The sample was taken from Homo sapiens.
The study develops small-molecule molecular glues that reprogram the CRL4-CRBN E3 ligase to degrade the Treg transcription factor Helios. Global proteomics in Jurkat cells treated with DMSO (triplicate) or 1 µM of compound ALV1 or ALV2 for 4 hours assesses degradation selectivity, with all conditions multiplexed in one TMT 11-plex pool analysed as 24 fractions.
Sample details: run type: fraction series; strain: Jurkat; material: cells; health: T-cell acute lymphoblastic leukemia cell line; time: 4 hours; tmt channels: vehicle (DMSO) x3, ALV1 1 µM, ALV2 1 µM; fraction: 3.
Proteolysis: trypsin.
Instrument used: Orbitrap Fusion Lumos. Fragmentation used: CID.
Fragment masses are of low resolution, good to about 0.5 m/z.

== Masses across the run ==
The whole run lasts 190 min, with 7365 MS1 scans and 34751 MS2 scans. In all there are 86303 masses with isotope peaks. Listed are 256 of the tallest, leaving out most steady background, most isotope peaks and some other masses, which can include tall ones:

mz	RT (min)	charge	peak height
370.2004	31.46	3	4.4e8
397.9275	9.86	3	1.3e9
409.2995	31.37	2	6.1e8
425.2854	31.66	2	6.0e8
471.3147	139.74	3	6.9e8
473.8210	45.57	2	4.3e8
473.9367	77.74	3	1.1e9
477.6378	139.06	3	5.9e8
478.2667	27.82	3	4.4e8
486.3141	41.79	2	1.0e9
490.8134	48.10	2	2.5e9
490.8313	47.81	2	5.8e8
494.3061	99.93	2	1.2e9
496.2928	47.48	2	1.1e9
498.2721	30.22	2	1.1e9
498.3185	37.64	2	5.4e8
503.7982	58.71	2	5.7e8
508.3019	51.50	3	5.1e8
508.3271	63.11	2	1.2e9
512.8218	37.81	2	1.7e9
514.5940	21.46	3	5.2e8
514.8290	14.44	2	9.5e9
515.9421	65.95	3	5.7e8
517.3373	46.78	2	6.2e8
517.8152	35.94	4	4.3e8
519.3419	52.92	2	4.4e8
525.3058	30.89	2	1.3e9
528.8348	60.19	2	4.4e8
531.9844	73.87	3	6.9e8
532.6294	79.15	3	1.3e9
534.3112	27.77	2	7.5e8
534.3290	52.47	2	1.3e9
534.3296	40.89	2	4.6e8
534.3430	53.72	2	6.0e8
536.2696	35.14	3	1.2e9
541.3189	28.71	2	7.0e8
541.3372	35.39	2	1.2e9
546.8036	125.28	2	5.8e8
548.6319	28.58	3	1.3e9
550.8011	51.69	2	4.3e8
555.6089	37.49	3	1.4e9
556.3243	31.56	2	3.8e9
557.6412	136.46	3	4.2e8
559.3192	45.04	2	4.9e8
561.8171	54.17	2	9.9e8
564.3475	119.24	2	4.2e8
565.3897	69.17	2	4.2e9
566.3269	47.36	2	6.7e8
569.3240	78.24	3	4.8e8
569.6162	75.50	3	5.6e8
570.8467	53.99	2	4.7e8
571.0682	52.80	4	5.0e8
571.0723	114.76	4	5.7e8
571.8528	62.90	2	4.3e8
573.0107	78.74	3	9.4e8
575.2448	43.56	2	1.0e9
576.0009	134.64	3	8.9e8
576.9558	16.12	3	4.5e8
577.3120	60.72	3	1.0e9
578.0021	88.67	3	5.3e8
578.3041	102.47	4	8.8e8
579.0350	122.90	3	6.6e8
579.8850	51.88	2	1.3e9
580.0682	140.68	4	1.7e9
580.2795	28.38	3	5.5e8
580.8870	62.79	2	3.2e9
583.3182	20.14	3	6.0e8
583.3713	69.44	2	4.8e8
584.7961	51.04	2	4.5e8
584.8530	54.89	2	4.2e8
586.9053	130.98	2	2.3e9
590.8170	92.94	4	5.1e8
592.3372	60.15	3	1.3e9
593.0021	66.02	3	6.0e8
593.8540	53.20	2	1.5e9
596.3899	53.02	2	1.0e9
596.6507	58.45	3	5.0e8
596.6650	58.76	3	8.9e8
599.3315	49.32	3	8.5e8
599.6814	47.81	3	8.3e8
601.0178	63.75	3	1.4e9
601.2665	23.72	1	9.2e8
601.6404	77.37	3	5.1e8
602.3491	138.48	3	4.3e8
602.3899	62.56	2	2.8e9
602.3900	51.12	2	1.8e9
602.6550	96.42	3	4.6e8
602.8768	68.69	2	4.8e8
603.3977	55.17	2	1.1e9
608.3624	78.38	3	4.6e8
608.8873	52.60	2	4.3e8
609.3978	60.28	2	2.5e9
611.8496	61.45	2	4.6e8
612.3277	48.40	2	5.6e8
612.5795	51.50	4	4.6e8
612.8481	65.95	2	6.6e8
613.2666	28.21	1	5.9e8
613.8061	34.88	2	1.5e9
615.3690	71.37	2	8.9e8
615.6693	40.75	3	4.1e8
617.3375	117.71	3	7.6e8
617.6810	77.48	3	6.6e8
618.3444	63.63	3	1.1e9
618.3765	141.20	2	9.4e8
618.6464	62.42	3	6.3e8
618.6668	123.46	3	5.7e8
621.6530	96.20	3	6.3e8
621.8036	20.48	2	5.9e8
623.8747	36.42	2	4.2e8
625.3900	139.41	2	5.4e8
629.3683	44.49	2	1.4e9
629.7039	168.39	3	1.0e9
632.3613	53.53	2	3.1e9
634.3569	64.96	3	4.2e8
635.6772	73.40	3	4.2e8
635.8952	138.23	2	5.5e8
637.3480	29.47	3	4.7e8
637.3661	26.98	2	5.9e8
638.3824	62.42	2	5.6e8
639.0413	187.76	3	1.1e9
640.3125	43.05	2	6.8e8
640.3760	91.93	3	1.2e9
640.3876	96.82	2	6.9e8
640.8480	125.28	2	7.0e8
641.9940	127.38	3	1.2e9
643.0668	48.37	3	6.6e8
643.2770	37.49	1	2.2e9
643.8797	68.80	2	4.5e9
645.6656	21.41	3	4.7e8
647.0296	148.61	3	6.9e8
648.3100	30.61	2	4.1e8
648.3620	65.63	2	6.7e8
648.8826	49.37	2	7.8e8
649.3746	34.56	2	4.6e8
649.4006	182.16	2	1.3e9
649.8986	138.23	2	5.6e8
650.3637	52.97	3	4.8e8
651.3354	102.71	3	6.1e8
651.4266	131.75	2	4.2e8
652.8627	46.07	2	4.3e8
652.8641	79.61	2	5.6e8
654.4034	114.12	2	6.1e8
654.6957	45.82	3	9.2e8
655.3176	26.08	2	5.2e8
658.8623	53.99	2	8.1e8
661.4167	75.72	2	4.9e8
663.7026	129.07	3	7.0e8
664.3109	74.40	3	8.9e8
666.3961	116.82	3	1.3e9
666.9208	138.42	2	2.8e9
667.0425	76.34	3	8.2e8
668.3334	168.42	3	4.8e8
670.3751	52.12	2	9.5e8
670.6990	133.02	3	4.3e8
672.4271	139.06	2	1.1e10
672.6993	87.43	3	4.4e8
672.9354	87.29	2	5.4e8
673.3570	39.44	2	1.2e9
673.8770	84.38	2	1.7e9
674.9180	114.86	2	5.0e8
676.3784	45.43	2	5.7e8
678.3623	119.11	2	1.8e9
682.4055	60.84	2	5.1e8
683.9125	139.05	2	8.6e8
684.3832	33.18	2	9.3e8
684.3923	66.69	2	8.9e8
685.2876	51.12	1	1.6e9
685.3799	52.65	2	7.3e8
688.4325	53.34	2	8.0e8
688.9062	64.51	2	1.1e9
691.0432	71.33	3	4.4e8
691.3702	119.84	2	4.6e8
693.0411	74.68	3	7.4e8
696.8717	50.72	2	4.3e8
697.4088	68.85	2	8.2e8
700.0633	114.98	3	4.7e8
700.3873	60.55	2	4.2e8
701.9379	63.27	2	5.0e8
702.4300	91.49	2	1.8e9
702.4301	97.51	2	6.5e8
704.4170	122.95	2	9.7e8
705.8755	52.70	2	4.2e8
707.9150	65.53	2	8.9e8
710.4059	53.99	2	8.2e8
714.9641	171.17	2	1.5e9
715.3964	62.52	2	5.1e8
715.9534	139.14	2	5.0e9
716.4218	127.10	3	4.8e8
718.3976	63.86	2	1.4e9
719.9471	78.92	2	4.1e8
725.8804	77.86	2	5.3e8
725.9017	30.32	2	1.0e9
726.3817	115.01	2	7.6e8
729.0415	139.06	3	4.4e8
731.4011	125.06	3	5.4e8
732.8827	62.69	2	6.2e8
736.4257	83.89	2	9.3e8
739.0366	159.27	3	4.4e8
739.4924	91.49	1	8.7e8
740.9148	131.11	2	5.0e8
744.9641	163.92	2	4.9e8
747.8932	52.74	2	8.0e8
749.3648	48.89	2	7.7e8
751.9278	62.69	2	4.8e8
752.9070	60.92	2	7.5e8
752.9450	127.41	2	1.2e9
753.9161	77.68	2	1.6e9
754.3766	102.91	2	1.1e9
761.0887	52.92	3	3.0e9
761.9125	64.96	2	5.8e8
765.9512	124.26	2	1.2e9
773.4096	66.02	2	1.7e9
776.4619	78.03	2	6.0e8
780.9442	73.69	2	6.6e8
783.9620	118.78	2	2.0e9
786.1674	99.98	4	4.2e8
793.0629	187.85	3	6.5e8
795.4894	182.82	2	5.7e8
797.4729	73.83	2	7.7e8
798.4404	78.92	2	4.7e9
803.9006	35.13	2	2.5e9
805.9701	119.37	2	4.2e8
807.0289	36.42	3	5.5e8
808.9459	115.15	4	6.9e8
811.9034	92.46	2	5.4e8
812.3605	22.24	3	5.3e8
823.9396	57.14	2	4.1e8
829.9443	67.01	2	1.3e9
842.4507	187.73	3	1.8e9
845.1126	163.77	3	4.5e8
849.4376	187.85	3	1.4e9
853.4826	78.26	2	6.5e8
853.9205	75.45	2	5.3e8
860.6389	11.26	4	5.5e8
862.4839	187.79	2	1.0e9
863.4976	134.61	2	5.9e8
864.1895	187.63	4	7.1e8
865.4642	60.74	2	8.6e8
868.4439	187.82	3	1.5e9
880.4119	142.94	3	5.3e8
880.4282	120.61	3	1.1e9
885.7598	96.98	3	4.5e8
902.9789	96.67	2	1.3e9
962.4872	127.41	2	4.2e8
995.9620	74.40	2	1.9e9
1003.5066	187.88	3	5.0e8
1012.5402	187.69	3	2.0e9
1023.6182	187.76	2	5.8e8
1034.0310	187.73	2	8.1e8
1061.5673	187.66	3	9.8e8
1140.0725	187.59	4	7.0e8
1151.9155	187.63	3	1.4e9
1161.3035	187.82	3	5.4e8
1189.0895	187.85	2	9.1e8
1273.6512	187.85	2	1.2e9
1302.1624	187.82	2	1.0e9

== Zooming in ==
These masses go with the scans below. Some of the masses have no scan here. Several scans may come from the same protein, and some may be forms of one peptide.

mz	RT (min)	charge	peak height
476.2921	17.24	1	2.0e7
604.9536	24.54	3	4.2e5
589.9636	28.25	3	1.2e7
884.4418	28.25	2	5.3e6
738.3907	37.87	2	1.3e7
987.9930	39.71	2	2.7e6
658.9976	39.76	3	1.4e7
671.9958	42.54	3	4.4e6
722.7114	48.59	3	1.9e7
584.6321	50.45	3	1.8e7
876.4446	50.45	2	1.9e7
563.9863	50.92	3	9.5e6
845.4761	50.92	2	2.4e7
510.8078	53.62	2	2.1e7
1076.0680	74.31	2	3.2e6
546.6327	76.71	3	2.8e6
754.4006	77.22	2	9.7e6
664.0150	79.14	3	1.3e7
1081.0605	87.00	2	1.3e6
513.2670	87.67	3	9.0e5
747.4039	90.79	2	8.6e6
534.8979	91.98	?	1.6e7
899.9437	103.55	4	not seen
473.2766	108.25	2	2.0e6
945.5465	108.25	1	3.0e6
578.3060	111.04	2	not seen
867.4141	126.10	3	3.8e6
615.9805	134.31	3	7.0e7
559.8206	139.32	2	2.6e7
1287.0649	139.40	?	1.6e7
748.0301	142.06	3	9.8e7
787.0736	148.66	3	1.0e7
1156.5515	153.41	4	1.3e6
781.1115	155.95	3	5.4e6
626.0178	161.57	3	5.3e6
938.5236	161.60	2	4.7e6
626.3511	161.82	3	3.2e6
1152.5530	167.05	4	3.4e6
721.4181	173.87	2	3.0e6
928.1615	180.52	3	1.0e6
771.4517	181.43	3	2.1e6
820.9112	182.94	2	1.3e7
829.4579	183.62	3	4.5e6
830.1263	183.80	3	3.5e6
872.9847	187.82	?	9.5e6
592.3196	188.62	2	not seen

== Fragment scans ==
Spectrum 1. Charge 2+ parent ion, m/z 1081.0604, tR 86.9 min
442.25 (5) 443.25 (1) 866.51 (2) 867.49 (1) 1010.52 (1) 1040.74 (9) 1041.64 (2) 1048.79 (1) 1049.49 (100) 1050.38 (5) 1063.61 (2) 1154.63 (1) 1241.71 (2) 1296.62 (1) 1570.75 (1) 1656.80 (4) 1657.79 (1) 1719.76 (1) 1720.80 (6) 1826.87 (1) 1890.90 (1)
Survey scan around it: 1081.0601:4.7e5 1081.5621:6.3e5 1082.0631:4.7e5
Call: (+229.16)-AGM(+15.99)SSNQSISSPVLDAVPR, probability 60%; else anything else, probability 40%
From: Serine/arginine repetitive matrix protein 2 (SRRM2, Q9UQ35), if the peptide is right
Interpreted peaks:
442.25 y4+
443.25 y4+ 13C
866.51 y8+
1040.74 y10+
1041.64 y10+ 13C
1656.80 y16+
1657.79 y16+ 13C
1719.76 b15+

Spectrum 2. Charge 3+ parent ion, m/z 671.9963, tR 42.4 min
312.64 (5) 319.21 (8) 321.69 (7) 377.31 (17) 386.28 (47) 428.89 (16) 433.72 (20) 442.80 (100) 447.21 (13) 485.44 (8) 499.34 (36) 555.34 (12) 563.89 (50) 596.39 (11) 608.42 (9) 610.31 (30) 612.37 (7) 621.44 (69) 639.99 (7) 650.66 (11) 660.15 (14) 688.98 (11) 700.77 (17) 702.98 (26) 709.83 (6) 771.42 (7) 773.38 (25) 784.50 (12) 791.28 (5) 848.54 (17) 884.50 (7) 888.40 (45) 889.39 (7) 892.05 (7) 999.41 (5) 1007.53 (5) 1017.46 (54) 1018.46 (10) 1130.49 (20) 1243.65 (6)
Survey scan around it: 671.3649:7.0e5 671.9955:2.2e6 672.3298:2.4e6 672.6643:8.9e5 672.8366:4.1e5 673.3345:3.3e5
Call: (+229.16)-STHSELLEDYYQSGR, probability 99%
From: ATP-binding cassette sub-family D member 3 (ABCD3, P28288)
Interpreted peaks:
319.21 y3+
321.69 b4++
386.28 b5++
433.72 b6-H2O++
442.80 b6++
447.21 y4+
499.34 b7++
555.34 b3+
563.89 b8++
610.31 y5+
612.37 b9-H2O++
621.44 b9++
702.98 b10++
771.42 b5+
773.38 y6+
784.50 b11++
848.54 b12++
884.50 b6+
888.40 y7+
889.39 y7+ 13C
892.05 b13++
999.41 y8-H2O+
1017.46 y8+
1018.46 y8+ 13C
1130.49 y9+
1243.65 y10+

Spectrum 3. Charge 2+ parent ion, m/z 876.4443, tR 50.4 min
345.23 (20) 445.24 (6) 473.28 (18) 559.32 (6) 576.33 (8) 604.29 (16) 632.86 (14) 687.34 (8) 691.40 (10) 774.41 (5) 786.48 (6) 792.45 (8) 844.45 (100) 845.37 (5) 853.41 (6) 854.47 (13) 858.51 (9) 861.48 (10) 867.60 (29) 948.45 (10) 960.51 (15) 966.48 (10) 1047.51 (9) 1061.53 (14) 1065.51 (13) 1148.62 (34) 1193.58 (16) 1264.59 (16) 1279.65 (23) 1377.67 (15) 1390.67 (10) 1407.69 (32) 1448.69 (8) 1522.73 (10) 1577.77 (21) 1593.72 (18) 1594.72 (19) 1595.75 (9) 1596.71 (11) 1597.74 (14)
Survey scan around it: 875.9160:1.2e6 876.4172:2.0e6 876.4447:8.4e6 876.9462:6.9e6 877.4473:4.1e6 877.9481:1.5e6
Call: (+229.16)-DQMSTSSVQALAER, probability 99%
From: Syntaxin-6 (STX6, O43752)
Interpreted peaks:
345.23 b1+
445.24 a2+
473.28 b2+
559.32 y5+
576.33 a3+
604.29 b3+
687.34 y6+
691.40 b4+
774.41 b5-H2O+
786.48 y7+
792.45 b5+
861.48 b6-H2O+
867.60 parent-H2O++
948.45 b7-H2O+
960.51 y9+
966.48 b7+
1047.51 b8-H2O+
1061.53 y10+
1065.51 b8+
1148.62 y11+
1193.58 b9+
1264.59 b10+
1279.65 y12+
1377.67 b11+
1390.67 y13-NH3+
1407.69 y13+
1448.69 b12+
1577.77 b13+

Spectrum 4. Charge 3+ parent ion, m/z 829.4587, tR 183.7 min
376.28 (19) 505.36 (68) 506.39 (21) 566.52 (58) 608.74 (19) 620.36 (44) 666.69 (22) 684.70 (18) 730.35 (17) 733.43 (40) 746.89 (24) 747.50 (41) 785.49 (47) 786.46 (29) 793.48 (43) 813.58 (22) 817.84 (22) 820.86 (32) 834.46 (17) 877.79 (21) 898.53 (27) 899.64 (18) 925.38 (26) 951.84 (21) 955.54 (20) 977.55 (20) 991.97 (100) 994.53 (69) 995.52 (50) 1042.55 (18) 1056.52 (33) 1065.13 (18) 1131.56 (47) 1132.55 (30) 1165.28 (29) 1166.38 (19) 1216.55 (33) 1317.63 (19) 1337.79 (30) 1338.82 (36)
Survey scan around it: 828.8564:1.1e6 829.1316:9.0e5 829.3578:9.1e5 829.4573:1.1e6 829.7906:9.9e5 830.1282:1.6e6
Call: (+229.16)-ELIAEIGSLSLHC(+57.02)TIDEK(+229.16), probability 99%
From: Integrator complex subunit 8 (INTS8, Q75QN2)
Interpreted peaks:
376.28 y1+
505.36 y2+
506.39 y2+ 13C
566.52 y7++
620.36 y3+
666.69 y9++ or y16-H2O+++
733.43 y4+
746.89 b12++
785.49 b5+
786.46 b5+ 13C
834.46 y5+
877.79 b14++
898.53 b6+
899.64 b6+ 13C
951.84 y15++
955.54 b7+
977.55 y6-NH3+
991.97 b16++
994.53 y6+
995.52 y6+ 13C
1042.55 b8+
1056.52 b17++
1131.56 y7+
1132.55 y7+ 13C
1337.79 b11-H2O+

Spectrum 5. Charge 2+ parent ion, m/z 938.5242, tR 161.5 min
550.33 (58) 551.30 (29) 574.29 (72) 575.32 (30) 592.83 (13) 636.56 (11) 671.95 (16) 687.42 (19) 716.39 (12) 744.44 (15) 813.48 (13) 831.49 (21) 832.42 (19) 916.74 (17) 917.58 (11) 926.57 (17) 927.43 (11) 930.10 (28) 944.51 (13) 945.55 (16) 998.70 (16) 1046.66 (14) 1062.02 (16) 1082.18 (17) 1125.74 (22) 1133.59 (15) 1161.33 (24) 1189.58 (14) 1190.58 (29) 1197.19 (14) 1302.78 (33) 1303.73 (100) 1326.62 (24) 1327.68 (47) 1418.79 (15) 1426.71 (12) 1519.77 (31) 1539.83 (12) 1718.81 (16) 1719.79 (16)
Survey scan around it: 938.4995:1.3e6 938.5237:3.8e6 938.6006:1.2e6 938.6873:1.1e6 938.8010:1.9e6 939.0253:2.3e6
Call: (+229.16)-QTDLGSLPVADVLYR, probability 90%
From: Isoform 5 of Probable E3 ubiquitin-protein ligase HECTD4 (HECTD4, Q9Y4D8-5)
Interpreted peaks:
550.33 y4+
574.29 b3+
575.32 b3+ 13C
687.42 b4+
716.39 a5+
744.44 b5+
813.48 b6-H2O+
831.49 b6+
926.57 b7-H2O+
927.43 b7-H2O+ 13C
944.51 b7+
1189.58 y11+
1302.78 y12+
1326.62 b11+

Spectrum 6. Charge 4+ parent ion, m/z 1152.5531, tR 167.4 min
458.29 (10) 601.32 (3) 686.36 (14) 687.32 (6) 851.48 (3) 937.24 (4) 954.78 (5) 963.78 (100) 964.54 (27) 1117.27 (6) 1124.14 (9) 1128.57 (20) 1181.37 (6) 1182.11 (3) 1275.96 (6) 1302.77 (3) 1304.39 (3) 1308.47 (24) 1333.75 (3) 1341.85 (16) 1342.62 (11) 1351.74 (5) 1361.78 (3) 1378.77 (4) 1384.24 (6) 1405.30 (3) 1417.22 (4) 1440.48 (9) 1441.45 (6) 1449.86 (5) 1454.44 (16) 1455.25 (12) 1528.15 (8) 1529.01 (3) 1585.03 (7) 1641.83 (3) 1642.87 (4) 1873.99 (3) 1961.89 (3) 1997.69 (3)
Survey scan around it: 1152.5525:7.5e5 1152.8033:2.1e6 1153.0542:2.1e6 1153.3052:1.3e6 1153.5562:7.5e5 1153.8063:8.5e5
Call: (+229.16)-QNEPGLQTEDVQK(+229.16)PPLQMDNSVFLDDDS(+79.97)NQPMPVSR, probability 75%; else (+229.16)-QNEPGLQTEDVQK(+229.16)PPLQMDNS(+79.97)VFLDDDSNQPMPVSR, probability 5%; else anything else, probability 20%
The peaks do not settle the modification site.
From: UPF0688 protein C1orf174 (C1orf174, Q8IYL3), if the peptide is right
Interpreted peaks for the first candidate:
458.29 y4+
601.32 b3+
686.36 y6+
687.32 y6+ 13C
963.78 b13++
1117.27 b16++
1124.14 y19++
1181.37 b17++
1308.47 y11-NH3+
1341.85 y23++
1440.48 y12+
1441.45 y12+ 13C
1454.44 b22++
1528.15 b23++
1641.83 b25++
1961.89 b30++

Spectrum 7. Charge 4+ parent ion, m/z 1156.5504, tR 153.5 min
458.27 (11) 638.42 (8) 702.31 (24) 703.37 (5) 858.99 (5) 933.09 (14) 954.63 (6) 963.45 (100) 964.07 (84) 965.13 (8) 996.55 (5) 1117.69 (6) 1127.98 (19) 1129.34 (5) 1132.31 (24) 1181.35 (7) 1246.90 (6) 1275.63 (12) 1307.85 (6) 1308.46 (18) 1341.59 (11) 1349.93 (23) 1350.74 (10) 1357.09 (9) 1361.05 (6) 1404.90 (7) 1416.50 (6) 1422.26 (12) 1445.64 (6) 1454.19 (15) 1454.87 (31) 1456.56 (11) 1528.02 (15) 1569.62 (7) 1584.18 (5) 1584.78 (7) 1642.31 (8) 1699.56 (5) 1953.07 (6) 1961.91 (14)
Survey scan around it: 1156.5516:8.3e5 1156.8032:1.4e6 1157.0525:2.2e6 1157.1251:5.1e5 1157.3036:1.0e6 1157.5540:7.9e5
Call: (+229.16)-QNEPGLQTEDVQK(+229.16)PPLQMDNSVFLDDDS(+79.97)NQPM(+15.99)PVSR, probability 75%; else anything else, probability 25%
From: UPF0688 protein C1orf174 (C1orf174, Q8IYL3), if the peptide is right
Interpreted peaks:
458.27 y4+
702.31 y6+
703.37 y6+ 13C
858.99 y14++
963.45 b13++
996.55 b7+
1181.35 b17++
1341.59 y11+ or b10+
1349.93 y23++
1361.05 b20++
1404.90 b21++
1454.19 b22++
1456.56 y12+
1528.02 b23++
1569.62 y13+
1584.78 b24++
1961.91 b30++

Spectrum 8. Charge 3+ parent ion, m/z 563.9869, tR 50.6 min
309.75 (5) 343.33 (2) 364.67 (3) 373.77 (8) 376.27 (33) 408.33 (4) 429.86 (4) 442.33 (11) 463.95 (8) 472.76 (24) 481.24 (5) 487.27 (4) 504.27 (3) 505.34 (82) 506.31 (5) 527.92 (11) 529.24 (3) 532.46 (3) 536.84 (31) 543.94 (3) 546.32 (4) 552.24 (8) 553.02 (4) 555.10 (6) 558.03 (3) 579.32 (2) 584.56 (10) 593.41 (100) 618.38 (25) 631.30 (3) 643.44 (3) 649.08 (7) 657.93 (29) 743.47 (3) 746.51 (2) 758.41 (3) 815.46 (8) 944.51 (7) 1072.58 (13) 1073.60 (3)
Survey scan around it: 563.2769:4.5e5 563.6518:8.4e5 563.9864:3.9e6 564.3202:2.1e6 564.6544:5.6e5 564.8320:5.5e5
Call: (+229.16)-IVSNGDEQLEK(+229.16), probability 99%
From: Rab GTPase-activating protein 1-like (RABGAP1L, Q5R372)
Interpreted peaks:
309.75 y3++
343.33 b1+
373.77 y4++
376.27 y1+
408.33 b6++
442.33 b2+
472.76 b7++
505.34 y2+
506.31 y2+ 13C
527.92 b8-H2O++
529.24 b3+
536.84 b8++
584.56 b9-H2O++
593.41 b9++
618.38 y3+
643.44 b4+
657.93 b10++
746.51 y4+
815.46 b6+
944.51 b7+
1072.58 b8+
1073.60 b8+ 13C

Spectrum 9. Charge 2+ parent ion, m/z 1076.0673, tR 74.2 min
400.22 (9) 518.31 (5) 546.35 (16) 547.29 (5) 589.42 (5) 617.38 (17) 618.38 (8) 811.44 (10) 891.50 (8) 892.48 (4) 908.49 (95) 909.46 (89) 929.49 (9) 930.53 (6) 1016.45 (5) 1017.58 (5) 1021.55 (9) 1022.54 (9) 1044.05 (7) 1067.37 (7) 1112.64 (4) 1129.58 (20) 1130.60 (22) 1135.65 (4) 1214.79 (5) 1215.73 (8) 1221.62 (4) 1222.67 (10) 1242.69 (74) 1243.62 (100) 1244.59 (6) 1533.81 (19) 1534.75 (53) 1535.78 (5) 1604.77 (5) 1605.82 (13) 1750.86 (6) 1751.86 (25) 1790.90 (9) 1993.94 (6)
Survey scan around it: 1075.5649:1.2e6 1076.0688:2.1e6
Call: (+229.16)-MGQAPSQSLLPPAQDQPR at M+1, probability 85%; else anything else, probability 15%
From: Serine/arginine repetitive matrix protein 2 (SRRM2, Q9UQ35)
Interpreted peaks:
400.22 y3+ or b2-H2O+
518.31 a3+
546.35 b3+
547.29 b3+ 13C
589.42 a4+
617.38 b4+
618.38 b4+ 13C
811.44 y7+
891.50 y8-NH3+
892.48 y8-NH3+ 13C
908.49 y8+
929.49 b7+
930.53 b7+ 13C
1016.45 b8+
1021.55 y9+
1112.64 b9-NH3+
1129.58 b9+
1214.79 a10+
1221.62 y11+
1242.69 b10+
1533.81 y14+
1604.77 y15+
1750.86 b15+

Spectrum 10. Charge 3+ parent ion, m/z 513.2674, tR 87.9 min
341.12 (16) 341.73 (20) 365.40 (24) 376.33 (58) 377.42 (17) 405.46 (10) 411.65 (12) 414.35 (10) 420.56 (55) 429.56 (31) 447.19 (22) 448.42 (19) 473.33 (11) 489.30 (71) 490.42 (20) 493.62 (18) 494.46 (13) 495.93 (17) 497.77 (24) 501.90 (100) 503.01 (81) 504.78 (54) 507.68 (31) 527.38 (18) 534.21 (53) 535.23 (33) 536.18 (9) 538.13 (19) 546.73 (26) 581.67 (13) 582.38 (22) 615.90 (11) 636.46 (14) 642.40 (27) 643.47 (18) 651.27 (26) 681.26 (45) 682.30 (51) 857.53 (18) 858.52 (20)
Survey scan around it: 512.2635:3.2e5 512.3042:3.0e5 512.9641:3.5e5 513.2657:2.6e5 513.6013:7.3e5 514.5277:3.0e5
Call: (+229.16)-ALLDSQFSYQH, probability 99%
From: Eukaryotic translation initiation factor 3 subunit H (EIF3H, O15372)
Interpreted peaks:
341.12 y5++
365.40 b5++
405.46 y6++
414.35 b2+
429.56 b6++
447.19 y3+
527.38 b3+
534.21 y4+
642.40 b4+
681.26 y5+
857.53 b6+

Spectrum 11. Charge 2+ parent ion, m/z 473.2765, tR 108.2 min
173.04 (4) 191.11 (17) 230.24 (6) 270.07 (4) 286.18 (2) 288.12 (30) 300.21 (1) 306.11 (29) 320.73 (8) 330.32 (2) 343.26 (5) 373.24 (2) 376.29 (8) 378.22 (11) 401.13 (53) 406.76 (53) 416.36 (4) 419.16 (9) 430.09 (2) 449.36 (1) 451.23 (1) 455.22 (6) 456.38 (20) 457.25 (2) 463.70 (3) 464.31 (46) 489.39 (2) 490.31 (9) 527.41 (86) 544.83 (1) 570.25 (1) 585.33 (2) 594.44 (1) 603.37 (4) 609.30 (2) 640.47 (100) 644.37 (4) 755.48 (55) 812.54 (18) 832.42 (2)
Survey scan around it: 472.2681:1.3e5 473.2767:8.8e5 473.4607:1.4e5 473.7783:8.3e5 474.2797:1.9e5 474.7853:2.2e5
Call: (+229.16)-IIALDGD, probability 99%
From: Transketolase (TKT, P29401)
Interpreted peaks:
173.04 y2-H2O+
191.11 y2+
288.12 y3-H2O+
306.11 y3+
343.26 b1+
419.16 y4+
456.38 b2+
457.25 b2+ 13C
464.31 parent-H2O++
490.31 y5+
527.41 b3+
585.33 y6-H2O+
603.37 y6+
640.47 b4+
755.48 b5+
812.54 b6+

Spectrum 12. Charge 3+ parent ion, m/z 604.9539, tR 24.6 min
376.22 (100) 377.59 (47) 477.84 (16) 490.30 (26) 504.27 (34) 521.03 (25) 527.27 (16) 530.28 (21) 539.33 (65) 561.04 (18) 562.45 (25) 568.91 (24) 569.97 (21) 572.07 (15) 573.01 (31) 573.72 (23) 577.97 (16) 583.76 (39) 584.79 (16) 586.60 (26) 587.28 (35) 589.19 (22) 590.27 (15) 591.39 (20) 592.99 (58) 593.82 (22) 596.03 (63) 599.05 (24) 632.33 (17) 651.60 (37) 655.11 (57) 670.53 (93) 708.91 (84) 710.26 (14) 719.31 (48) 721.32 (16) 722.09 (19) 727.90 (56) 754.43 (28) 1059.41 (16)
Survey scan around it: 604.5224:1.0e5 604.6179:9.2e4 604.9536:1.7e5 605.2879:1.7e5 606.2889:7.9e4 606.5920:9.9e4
Call: NEEENENSISQYK(+229.16), probability 99%
From: Small ribosomal subunit protein mS35 (MRPS35, P82673)
Interpreted peaks:
376.22 y1+
477.84 y6++
530.28 b9++
539.33 y2+
573.72 b10++
710.26 b12-H2O++
719.31 b12++
721.32 y10++
754.43 y4+
1059.41 b9+

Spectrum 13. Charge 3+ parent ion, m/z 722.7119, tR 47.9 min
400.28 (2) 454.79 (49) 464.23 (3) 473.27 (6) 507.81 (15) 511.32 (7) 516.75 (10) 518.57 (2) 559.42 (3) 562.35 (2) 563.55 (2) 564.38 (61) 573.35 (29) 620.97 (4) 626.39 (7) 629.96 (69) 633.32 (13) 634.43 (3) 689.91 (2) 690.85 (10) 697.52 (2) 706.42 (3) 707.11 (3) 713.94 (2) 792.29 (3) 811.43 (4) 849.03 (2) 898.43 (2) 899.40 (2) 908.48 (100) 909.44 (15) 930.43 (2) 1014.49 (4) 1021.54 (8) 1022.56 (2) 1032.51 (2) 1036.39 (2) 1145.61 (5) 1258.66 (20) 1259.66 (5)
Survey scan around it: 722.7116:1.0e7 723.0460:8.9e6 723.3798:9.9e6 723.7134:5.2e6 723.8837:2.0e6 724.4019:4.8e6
Call: (+229.16)-M(+15.99)GQAPSQSLLPPAQDQPR, probability 90%
From: Serine/arginine repetitive matrix protein 2 (SRRM2, Q9UQ35)
Interpreted peaks:
400.28 y3+
454.79 y8++
511.32 y9++
516.75 b8++
562.35 b3+
564.38 b9-H2O++
573.35 b9++
620.97 b10-H2O++
626.39 y5-NH3+
629.96 b10++
633.32 b4+
634.43 b4+ 13C
811.43 y7+
908.48 y8+
909.44 y8+ 13C
1014.49 b8-H2O+
1021.54 y9+
1022.56 y9+ 13C
1032.51 b8+
1145.61 b9+
1258.66 b10+
1259.66 b10+ 13C

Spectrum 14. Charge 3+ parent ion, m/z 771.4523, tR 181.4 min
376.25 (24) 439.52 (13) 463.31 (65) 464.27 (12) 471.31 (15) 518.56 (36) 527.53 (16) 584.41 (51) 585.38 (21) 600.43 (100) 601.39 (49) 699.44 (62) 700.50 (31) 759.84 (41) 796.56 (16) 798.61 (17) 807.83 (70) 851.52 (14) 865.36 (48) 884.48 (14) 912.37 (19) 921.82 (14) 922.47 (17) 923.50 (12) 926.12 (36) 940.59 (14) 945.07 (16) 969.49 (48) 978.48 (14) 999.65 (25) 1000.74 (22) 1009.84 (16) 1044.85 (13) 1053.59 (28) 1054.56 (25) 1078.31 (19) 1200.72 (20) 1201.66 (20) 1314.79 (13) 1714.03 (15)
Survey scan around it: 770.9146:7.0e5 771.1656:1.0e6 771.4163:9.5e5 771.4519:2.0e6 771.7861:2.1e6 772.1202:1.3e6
Call: (+229.16)-QLLPDGSLFISNVVHSK(+229.16), probability 99%
From: Neogenin (NEO1, Q92859)
Interpreted peaks:
376.25 y1+
463.31 y2+
464.27 y2+ 13C
471.31 b2+
518.56 b8-H2O++
527.53 b8++
584.41 b3+
585.38 b3+ 13C
600.43 y3+
601.39 y3+ 13C
699.44 y4+
700.50 y4+ 13C
796.56 b5+
798.61 y5+
807.83 b13++
865.36 y14++
921.82 y15++
922.47 b7-H2O+
940.59 b7+
969.49 b16++
978.48 y16++
999.65 y7+
1053.59 b8+
1200.72 b9+

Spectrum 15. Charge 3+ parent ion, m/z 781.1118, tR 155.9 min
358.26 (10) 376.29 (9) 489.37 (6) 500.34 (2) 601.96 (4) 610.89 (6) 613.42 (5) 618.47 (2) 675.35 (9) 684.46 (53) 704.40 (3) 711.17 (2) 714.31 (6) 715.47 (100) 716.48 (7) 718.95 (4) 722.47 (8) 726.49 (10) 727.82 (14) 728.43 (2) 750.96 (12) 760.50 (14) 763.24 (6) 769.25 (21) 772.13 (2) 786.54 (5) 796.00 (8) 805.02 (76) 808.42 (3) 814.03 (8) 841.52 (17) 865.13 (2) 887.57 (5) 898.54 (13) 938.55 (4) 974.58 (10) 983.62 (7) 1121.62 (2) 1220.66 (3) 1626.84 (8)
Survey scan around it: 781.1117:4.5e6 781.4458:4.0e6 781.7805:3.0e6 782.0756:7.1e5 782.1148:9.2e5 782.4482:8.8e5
Call: (+229.16)-AAGALLN(+0.98)GPPQFSTAPEIK(+229.16), probability 99%
From: CCR4-NOT transcription complex subunit 3 (CNOT3, O75175)
Interpreted peaks:
358.26 y1-H2O+ or y4++
376.29 y1+
489.37 y2+
500.34 b4+
601.96 b11-H2O++
610.89 b11++
613.42 b5+
618.47 y3+
675.35 b12-H2O++
684.46 b12++
715.47 y4+
716.48 y4+ 13C
718.95 b13-H2O++
722.47 y11++
726.49 b6+
727.82 b13++
750.96 y12++
786.54 y5+
805.02 b15-H2O++
808.42 y13++
814.03 b15++
841.52 b7+
865.13 y14++
887.57 y6+
898.54 b8+
974.58 y7+
983.62 b18++
1121.62 y8+
1220.66 b11+
1626.84 b15+

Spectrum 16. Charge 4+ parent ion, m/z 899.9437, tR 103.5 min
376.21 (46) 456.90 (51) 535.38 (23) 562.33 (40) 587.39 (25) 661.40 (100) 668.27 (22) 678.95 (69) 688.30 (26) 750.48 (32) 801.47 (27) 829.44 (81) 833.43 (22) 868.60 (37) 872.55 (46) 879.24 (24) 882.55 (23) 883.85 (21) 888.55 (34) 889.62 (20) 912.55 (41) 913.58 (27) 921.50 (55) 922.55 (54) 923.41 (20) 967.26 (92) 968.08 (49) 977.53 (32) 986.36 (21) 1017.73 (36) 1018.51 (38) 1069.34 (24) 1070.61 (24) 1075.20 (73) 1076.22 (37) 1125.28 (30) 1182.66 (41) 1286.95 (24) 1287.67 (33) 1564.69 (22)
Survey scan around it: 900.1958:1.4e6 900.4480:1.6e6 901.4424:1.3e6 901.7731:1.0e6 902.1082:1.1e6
Call: (+229.16)-DDIDLNATFDVDTPPARPSSSQHGYYEK(+229.16), probability 90%
From: E3 ubiquitin-protein ligase TRAIP (TRAIP, Q9BWF2)
Interpreted peaks:
376.21 y1+
668.27 y3+
678.95 y16+++
688.30 b4+
750.48 y18+++
801.47 b5+
872.55 b14-H2O++
888.55 y5+
889.62 y5+ 13C
967.26 y15++
977.53 b25+++
986.36 b7+
1017.73 y16++
1070.61 b8-NH3+
1075.20 y17++
1286.95 b22++

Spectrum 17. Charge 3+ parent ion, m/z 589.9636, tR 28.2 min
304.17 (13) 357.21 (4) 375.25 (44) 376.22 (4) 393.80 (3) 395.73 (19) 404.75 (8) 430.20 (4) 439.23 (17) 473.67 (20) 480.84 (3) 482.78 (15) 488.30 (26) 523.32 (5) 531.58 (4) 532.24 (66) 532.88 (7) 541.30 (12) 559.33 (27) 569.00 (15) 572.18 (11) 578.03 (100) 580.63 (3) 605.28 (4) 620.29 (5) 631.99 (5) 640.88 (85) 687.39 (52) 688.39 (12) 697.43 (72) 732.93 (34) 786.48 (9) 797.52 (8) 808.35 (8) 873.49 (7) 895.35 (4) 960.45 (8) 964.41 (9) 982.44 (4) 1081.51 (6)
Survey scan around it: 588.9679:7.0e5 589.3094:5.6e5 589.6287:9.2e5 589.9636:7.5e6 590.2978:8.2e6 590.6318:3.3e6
Against scan 3, the neutral mass is about 15.99 Da heavier. Shared peaks include scan 3's y5+, y6+, y7+ and y9+. Shifted by that mass: that scan's b3+ to 620.29, b5+ to 808.35, b7+ to 982.44, b8+ to 1081.51.
Call: (+229.16)-DQM(+15.99)STSSVQALAER, probability 99%
From: Syntaxin-6 (STX6, O43752)
Interpreted peaks:
304.17 y2+
357.21 y3-H2O+
375.25 y3+
376.22 y3+ 13C
393.80 y7++
404.75 b5++
480.84 y9++
482.78 b7-H2O++
488.30 y4+
531.58 y10++
532.24 b8-H2O++
541.30 b8++ or y5-H2O+
559.33 y5+
605.28 b9++
620.29 b3+
631.99 b10-H2O++
640.88 b10++
687.39 y6+
688.39 y6+ 13C
697.43 b11++
732.93 b12++
786.48 y7+
797.52 b13++
808.35 b5+
873.49 y8+
895.35 b6+
960.45 y9+
964.41 b7-H2O+
982.44 b7+
1081.51 b8+

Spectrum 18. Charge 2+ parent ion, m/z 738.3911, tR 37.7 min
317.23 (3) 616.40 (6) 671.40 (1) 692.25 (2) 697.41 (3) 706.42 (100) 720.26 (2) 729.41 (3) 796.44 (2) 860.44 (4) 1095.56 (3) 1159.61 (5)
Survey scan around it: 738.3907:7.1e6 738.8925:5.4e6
Call: (+229.16)-SPGM(+15.99)LEPLGSSR, probability 60%; else anything else, probability 40%
From: Serine/arginine repetitive matrix protein 2 (SRRM2, Q9UQ35), if the peptide is right
Interpreted peaks:
317.23 b1+
616.40 y6+
729.41 parent-H2O++
860.44 b6+
1159.61 y11+

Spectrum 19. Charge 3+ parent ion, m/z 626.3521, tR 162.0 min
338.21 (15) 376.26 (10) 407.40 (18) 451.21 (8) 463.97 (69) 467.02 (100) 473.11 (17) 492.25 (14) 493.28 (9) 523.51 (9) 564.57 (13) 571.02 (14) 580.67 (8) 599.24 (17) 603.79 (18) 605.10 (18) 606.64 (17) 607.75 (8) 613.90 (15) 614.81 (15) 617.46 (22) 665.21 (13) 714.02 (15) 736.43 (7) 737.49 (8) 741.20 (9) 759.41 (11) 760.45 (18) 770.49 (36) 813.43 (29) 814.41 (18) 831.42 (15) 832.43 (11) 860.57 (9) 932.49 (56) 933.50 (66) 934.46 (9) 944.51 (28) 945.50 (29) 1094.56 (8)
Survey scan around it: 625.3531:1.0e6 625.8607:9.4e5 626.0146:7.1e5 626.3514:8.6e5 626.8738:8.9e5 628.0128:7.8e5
Call: (+229.16)-QTDLGSLPVADVLYR at M+1, probability 85%; else anything else, probability 15%
From: Isoform 5 of Probable E3 ubiquitin-protein ligase HECTD4 (HECTD4, Q9Y4D8-5)
Interpreted peaks:
338.21 y2+
451.21 y3+
463.97 b7-H2O++
467.02 y8++
473.11 b7++
523.51 y9++
571.02 b9++
606.64 b10++
665.21 y5+
736.43 y6+
813.43 b6-H2O+
831.42 b6+
932.49 y8+
944.51 b7+

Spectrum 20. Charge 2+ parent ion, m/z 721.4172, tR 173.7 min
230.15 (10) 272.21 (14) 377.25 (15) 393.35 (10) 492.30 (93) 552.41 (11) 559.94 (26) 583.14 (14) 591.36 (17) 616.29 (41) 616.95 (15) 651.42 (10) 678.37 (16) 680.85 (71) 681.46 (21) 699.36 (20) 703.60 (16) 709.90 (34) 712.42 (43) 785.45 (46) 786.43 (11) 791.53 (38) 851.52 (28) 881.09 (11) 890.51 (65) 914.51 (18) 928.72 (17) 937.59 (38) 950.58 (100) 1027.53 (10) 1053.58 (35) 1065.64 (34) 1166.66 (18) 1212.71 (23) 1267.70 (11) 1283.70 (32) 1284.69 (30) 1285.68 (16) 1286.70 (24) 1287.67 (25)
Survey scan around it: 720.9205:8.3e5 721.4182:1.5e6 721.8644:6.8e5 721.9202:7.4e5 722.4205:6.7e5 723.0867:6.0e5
Call: (+229.16)-FDVSLVYLTR, probability 99%
From: Transcription factor E2F6 (E2F6, O75461)
Interpreted peaks:
377.25 b1+
492.30 b2+
552.41 y4+
591.36 b3+
651.42 y5+
678.37 b4+
712.42 parent-H2O++
791.53 b5+
851.52 y7+
890.51 b6+
950.58 y8+
1053.58 b7+
1065.64 y9+
1166.66 b8+
1267.70 b9+

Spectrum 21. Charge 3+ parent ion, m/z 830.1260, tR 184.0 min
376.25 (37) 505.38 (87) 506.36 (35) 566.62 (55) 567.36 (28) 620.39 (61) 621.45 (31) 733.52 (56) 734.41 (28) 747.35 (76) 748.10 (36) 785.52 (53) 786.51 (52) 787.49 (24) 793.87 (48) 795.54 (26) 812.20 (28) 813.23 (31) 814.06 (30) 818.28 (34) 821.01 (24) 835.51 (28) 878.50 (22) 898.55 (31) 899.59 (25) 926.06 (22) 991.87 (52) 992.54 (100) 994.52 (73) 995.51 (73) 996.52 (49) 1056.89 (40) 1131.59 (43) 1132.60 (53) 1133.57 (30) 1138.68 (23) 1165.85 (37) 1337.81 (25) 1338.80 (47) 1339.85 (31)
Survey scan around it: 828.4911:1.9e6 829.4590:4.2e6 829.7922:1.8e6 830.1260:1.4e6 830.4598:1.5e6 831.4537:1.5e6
Call: (+229.16)-ELIAEIGSLSLHC(+57.02)TIDEK(+229.16) at M+2, probability 90%
From: Integrator complex subunit 8 (INTS8, Q75QN2)
Interpreted peaks:
376.25 y1+
505.38 y2+
506.36 y2+ 13C
567.36 b3-H2O+
620.39 y3+
621.45 y3+ 13C
733.52 y4+
734.41 y4+ 13C
747.35 b12++
785.52 b5+
898.55 b6+
991.87 b16++
994.52 y6+
1131.59 y7+
1337.81 b11-H2O+

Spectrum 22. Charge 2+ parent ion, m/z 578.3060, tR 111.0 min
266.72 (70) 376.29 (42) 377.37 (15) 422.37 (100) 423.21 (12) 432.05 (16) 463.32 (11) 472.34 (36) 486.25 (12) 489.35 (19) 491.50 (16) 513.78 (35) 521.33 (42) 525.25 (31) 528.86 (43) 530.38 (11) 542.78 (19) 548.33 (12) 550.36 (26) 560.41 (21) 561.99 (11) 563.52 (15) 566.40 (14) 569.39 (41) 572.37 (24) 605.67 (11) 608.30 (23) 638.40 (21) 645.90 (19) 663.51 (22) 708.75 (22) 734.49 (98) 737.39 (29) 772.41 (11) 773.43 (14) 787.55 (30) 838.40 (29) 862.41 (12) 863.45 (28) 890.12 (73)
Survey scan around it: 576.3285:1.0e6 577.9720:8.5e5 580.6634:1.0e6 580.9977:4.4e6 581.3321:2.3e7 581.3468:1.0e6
Call: no reliable match

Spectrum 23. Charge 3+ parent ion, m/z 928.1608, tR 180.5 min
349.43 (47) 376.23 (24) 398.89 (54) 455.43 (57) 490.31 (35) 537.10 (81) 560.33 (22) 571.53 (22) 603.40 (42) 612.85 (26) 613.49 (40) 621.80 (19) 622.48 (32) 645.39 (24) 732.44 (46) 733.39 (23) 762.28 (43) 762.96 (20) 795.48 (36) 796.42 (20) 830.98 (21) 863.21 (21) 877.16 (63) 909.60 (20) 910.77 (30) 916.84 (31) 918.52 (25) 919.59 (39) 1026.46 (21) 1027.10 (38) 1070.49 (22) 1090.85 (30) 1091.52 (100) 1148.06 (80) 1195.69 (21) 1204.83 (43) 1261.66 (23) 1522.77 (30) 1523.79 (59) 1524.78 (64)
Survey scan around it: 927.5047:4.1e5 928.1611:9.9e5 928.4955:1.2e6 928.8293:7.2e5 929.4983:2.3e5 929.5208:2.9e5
Call: (+229.16)-GSSVHVLYSTPAC(+57.02)YLWELNK(+229.16), probability 99%
From: Lysosomal alpha-mannosidase (MAN2B1, O00754)
Interpreted peaks:
349.43 b5++
376.23 y1+
398.89 b6++
455.43 b7++
490.31 y2+
537.10 b8++
560.33 b4+
571.53 b9-H2O++
603.40 y3+
621.80 b10-H2O++
732.44 y4+
733.39 y4+ 13C
762.28 y10++
909.60 b7+
918.52 y5+
1026.46 b16++
1090.85 b17++
1522.77 y10+

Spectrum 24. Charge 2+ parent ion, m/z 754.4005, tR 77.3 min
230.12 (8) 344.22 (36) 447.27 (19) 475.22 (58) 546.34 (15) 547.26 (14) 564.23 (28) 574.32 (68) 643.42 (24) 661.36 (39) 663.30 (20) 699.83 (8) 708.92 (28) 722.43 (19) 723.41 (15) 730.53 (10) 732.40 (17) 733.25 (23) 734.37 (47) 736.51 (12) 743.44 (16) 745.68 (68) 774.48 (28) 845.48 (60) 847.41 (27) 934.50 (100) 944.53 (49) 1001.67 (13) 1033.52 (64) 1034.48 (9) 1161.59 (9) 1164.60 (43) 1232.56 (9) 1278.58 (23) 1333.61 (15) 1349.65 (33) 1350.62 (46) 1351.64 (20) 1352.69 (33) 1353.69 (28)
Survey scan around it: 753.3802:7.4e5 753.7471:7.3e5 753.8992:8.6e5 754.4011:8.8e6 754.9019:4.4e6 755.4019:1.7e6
Call: (+229.16)-NMVSIAVGC(+57.02)ATR, probability 99%
From: Transketolase (TKT, P29401)
Interpreted peaks:
344.22 b1+
447.27 a2+
475.22 b2+
546.34 a3+
564.23 y5+
574.32 b3+
643.42 b4-H2O+
661.36 b4+
663.30 y6+
734.37 y7+
745.68 parent-H2O++
774.48 b5+
845.48 b6+
847.41 y8+
934.50 y9+
944.53 b7+
1001.67 b8+
1033.52 y10+
1034.48 y10+ 13C
1161.59 b9+
1164.60 y11+
1232.56 b10+
1333.61 b11+

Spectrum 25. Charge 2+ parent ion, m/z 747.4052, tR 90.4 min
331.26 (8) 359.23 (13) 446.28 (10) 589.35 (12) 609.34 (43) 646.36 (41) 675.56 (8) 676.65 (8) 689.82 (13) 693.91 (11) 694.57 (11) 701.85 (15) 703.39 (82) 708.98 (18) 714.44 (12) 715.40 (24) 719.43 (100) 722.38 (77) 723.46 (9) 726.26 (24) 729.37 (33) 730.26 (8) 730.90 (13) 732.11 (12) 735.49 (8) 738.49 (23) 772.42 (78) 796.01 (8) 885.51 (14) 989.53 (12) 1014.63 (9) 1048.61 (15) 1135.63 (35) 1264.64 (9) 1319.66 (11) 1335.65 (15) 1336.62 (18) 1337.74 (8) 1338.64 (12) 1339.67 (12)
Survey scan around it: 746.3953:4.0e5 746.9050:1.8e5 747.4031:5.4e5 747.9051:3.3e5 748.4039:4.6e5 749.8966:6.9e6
Call: (+229.16)-ESYIPGIC(+57.02)VAR, probability 99%
From: Src-like-adapter (SLA, Q13239)
Interpreted peaks:
331.26 a1+
359.23 b1+
446.28 b2+
609.34 b3+
722.38 b4+
723.46 b4+ 13C
738.49 parent-H2O++
772.42 y7+
885.51 y8+
989.53 b7+
1048.61 y9+
1135.63 y10+
1319.66 b10+

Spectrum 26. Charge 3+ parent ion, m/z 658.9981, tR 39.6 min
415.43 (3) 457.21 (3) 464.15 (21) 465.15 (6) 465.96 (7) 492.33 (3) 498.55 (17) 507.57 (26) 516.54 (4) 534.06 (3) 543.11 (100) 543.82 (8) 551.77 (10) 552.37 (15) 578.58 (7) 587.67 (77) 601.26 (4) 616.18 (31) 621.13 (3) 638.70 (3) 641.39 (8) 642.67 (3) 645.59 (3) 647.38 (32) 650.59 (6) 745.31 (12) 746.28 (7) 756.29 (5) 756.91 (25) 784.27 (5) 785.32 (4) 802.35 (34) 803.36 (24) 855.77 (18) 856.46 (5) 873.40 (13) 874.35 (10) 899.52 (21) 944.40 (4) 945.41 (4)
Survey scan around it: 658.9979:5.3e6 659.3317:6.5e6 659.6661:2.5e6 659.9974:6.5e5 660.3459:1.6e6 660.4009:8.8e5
Call: (+229.16)-ISSIQATTAAGSGHPTSC(+57.02), probability 90%
From: Transketolase (TKT, P29401)
Interpreted peaks:
464.15 y4+
465.15 y4+ 13C
543.11 b9-H2O++
551.77 b9++
587.67 b10++
601.26 y5+
616.18 b11++
745.31 y7+
746.28 y7+ 13C
784.27 y8-H2O+
802.35 y8+
855.77 b16++
873.40 y9+
944.40 y10+

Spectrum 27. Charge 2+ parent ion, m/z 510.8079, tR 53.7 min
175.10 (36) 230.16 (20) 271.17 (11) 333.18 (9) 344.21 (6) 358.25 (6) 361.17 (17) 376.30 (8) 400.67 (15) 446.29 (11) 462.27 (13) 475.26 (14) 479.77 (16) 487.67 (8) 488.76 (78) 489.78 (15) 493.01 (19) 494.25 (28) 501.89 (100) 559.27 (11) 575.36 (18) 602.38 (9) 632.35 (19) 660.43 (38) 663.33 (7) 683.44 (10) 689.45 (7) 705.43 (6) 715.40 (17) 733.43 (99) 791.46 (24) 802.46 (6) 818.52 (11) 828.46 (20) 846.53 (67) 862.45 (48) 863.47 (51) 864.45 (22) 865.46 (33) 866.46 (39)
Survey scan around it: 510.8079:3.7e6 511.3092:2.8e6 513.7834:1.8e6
Call: (+229.16)-MTLGTLR, probability 99%
From: ATP-binding cassette sub-family D member 3 (ABCD3, P28288)
Interpreted peaks:
175.10 y1+
271.17 y2-NH3+ or y5-H2O++
333.18 a1+
361.17 b1+
446.29 y4+
462.27 b2+
501.89 parent-H2O++
559.27 y5+
575.36 b3+
632.35 b4+
660.43 y6+
705.43 a5+
715.40 b5-H2O+
733.43 b5+
818.52 a6+
828.46 b6-H2O+
846.53 b6+

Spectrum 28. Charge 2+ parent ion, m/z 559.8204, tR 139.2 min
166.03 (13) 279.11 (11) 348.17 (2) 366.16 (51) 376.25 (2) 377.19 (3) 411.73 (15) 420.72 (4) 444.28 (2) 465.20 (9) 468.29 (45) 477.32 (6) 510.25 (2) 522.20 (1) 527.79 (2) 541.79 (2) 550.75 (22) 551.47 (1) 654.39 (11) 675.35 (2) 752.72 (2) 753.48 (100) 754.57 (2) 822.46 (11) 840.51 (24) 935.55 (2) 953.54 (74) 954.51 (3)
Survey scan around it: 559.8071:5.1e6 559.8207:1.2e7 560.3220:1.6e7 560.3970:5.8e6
Call: (+229.16)-VDPLVSLM(+15.99), probability 99%
From: 26S proteasome regulatory subunit 8 (PSMC5, P62195)
Interpreted peaks:
166.03 y1+
279.11 y2+
348.17 y3-H2O+
366.16 y3+
444.28 b2+
465.20 y4+
550.75 parent-H2O++
654.39 b4+
753.48 b5+
754.57 b5+ 13C
822.46 b6-H2O+
840.51 b6+
935.55 b7-H2O+
953.54 b7+
954.51 b7+ 13C

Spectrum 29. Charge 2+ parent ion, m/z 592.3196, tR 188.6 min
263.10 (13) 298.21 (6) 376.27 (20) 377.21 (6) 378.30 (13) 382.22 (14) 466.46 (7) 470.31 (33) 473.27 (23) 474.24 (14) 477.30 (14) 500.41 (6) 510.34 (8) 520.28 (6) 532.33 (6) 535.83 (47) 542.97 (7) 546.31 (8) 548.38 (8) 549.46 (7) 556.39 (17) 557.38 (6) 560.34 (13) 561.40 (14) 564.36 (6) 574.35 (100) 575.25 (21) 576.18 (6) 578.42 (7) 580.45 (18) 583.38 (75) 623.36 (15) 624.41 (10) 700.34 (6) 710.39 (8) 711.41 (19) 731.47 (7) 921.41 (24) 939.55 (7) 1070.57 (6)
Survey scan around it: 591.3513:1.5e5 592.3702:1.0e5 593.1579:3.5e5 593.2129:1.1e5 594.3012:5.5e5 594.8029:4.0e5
Call: unknown

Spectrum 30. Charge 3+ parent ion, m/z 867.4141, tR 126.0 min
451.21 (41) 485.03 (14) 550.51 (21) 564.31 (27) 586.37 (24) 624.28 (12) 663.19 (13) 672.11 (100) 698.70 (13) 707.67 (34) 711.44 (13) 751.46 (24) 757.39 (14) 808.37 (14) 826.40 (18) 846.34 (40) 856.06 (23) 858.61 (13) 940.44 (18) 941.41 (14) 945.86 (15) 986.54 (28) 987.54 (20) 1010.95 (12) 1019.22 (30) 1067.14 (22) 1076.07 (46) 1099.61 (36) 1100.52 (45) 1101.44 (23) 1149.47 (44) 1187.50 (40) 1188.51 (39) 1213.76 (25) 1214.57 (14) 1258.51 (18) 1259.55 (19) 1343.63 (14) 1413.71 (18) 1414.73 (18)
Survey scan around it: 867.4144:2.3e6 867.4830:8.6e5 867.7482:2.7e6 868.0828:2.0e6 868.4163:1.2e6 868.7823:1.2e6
Call: (+229.16)-NLEGNTQLNEASC(+57.02)NDFLFER, probability 99%
From: Protein PRR14L (PRR14L, Q5THK1)
Interpreted peaks:
451.21 y3+
550.51 b8++ or y8++
564.31 y4+
586.37 b3+
672.11 b10++
707.67 b11++
711.44 y5+
751.46 y12++
757.39 b5+
826.40 y6+
940.44 y7+
945.86 b15++
986.54 b7+
987.54 b7+ 13C
1019.22 b16++
1099.61 b8+
1100.52 y8+
1101.44 y8+ 13C
1149.47 b18++
1187.50 y9+
1213.76 b19++ or b9+
1258.51 y10+
1413.71 b11+
1414.73 b11+ 13C

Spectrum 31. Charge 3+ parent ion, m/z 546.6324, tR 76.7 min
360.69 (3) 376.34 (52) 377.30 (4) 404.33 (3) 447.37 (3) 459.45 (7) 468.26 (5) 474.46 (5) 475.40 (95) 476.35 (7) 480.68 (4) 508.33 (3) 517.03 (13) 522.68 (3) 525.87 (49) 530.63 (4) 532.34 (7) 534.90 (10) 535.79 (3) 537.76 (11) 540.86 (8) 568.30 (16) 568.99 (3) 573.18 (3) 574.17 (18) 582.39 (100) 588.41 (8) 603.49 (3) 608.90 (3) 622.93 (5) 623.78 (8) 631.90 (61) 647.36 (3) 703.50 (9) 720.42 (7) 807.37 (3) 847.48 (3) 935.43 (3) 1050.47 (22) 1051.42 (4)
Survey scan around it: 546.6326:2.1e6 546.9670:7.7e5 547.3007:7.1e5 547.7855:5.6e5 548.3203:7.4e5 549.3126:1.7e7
Call: (+229.16)-VDEM(+15.99)SQDIVK(+229.16), probability 99%
From: Eukaryotic translation initiation factor 3 subunit H (EIF3H, O15372)
Interpreted peaks:
376.34 y1+
377.30 y1+ 13C
404.33 b5++
468.26 b6++
475.40 y2+
476.35 y2+ 13C
517.03 b7-H2O++
525.87 b7++
582.39 b8++
588.41 y3+
622.93 b9-H2O++
631.90 b9++
703.50 y4+
720.42 b4+
807.37 b5+
935.43 b6+
1050.47 b7+
1051.42 b7+ 13C

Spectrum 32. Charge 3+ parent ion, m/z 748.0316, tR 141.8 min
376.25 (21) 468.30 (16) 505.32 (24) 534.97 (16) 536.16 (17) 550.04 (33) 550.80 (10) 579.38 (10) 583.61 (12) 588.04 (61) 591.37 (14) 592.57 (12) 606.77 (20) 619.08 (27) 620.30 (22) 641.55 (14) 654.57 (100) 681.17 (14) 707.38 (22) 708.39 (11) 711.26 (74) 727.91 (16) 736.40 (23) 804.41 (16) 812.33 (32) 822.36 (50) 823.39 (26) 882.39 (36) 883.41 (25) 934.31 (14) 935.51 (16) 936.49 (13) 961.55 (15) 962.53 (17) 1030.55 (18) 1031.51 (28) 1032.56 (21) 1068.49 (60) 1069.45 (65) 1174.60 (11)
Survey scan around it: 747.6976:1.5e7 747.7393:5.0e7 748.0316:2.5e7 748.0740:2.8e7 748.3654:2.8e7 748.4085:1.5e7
Call: (+229.16)-DFC(+57.02)TEWPAALDSDEK(+229.16), probability 99%
From: Small ribosomal subunit protein mS35 (MRPS35, P82673)
Interpreted peaks:
376.25 y1+
468.30 y6++
505.32 y2+
583.61 b7++
588.04 y9++
619.08 b8++
620.30 y3+
654.57 b9++
681.17 y10++
707.38 y4+
708.39 y4+ 13C
711.26 b10++
804.41 y5-H2O+
812.33 b12++
822.36 y5+
823.39 y5+ 13C
882.39 b5+
883.41 b5+ 13C
935.51 y6+
1068.49 b6+
1174.60 y9+

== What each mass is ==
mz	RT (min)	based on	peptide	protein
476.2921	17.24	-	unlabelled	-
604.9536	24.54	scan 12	NEEENENSISQYK(+229.16)	MRPS35
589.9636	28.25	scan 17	(+229.16)-DQM(+15.99)STSSVQALAER	STX6
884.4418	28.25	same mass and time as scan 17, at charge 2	(+229.16)-DQM(+15.99)STSSVQALAER	STX6
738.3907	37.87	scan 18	(+229.16)-SPGM(+15.99)LEPLGSSR (uncertain)	SRRM2, if the peptide is right
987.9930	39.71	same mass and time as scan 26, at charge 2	(+229.16)-ISSIQATTAAGSGHPTSC(+57.02)	TKT
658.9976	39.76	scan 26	(+229.16)-ISSIQATTAAGSGHPTSC(+57.02)	TKT
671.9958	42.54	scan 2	(+229.16)-STHSELLEDYYQSGR	ABCD3
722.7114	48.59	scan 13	(+229.16)-M(+15.99)GQAPSQSLLPPAQDQPR	SRRM2
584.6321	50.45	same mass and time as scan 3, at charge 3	(+229.16)-DQMSTSSVQALAER	STX6
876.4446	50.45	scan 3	(+229.16)-DQMSTSSVQALAER	STX6
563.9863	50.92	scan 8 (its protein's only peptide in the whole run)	(+229.16)-IVSNGDEQLEK(+229.16)	RABGAP1L (rests on one peptide)
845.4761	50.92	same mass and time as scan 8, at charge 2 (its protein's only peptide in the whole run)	(+229.16)-IVSNGDEQLEK(+229.16)	RABGAP1L (rests on one peptide)
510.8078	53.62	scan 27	(+229.16)-MTLGTLR	ABCD3
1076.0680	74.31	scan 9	(+229.16)-MGQAPSQSLLPPAQDQPR at M+1	SRRM2
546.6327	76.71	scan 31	(+229.16)-VDEM(+15.99)SQDIVK(+229.16)	EIF3H
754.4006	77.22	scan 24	(+229.16)-NMVSIAVGC(+57.02)ATR	TKT
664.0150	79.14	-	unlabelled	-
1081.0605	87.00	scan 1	(+229.16)-AGM(+15.99)SSNQSISSPVLDAVPR (uncertain)	SRRM2, if the peptide is right
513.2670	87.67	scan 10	(+229.16)-ALLDSQFSYQH	EIF3H
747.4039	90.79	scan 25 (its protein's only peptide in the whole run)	(+229.16)-ESYIPGIC(+57.02)VAR	SLA (rests on one peptide)
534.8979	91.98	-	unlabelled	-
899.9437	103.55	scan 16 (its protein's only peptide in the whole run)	(+229.16)-DDIDLNATFDVDTPPARPSSSQHGYYEK(+229.16)	TRAIP (rests on one peptide)
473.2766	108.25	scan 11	(+229.16)-IIALDGD	TKT
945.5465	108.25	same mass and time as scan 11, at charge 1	(+229.16)-IIALDGD	TKT
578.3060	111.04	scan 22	unlabelled	-
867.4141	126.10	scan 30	(+229.16)-NLEGNTQLNEASC(+57.02)NDFLFER	PRR14L
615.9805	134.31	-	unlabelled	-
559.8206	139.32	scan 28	(+229.16)-VDPLVSLM(+15.99)	PSMC5
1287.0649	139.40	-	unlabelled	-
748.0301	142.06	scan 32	(+229.16)-DFC(+57.02)TEWPAALDSDEK(+229.16)	MRPS35
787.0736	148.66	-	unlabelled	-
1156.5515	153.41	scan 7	(+229.16)-QNEPGLQTEDVQK(+229.16)PPLQMDNSVFLDDDS(+79.97)NQPM(+15.99)PVSR (uncertain)	C1orf174, if the peptide is right
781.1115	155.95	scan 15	(+229.16)-AAGALLN(+0.98)GPPQFSTAPEIK(+229.16)	CNOT3
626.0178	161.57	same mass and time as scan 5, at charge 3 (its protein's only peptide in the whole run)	(+229.16)-QTDLGSLPVADVLYR	HECTD4 (rests on one peptide)
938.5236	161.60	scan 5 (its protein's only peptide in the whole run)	(+229.16)-QTDLGSLPVADVLYR	HECTD4 (rests on one peptide)
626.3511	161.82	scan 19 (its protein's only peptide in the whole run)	(+229.16)-QTDLGSLPVADVLYR at M+1	HECTD4 (rests on one peptide)
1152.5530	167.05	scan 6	(+229.16)-QNEPGLQTEDVQK(+229.16)PPLQMDNSVFLDDDS(+79.97)NQPMPVSR (uncertain)	C1orf174, if the peptide is right
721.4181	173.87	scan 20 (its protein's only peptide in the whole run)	(+229.16)-FDVSLVYLTR	E2F6 (rests on one peptide)
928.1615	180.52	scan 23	(+229.16)-GSSVHVLYSTPAC(+57.02)YLWELNK(+229.16)	MAN2B1
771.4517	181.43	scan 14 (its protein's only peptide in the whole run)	(+229.16)-QLLPDGSLFISNVVHSK(+229.16)	NEO1 (rests on one peptide)
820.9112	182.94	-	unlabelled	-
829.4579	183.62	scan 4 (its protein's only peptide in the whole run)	(+229.16)-ELIAEIGSLSLHC(+57.02)TIDEK(+229.16)	INTS8 (rests on one peptide)
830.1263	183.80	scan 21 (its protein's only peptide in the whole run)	(+229.16)-ELIAEIGSLSLHC(+57.02)TIDEK(+229.16) at M+2	INTS8 (rests on one peptide)
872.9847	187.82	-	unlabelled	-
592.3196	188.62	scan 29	unlabelled	-

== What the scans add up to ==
- Scans 2 and 27: 2 peptides of ATP-binding cassette sub-family D member 3 (ABCD3, P28288). These scans cover residues 348-362 and 514-520 of its 659 residues.
- Scans 10 and 31: 2 peptides of Eukaryotic translation initiation factor 3 subunit H (EIF3H, O15372). These scans cover residues 132-142 and 250-259 of its 352 residues.
- Scans 11, 24 and 26: 3 peptides of Transketolase (TKT, P29401). These scans cover residues 24-41, 335-341 and 368-379 of its 623 residues.
- Scans 12 and 32: 2 peptides of Small ribosomal subunit protein mS35 (MRPS35, P82673). These scans cover residues 128-142 and 301-313 of its 323 residues.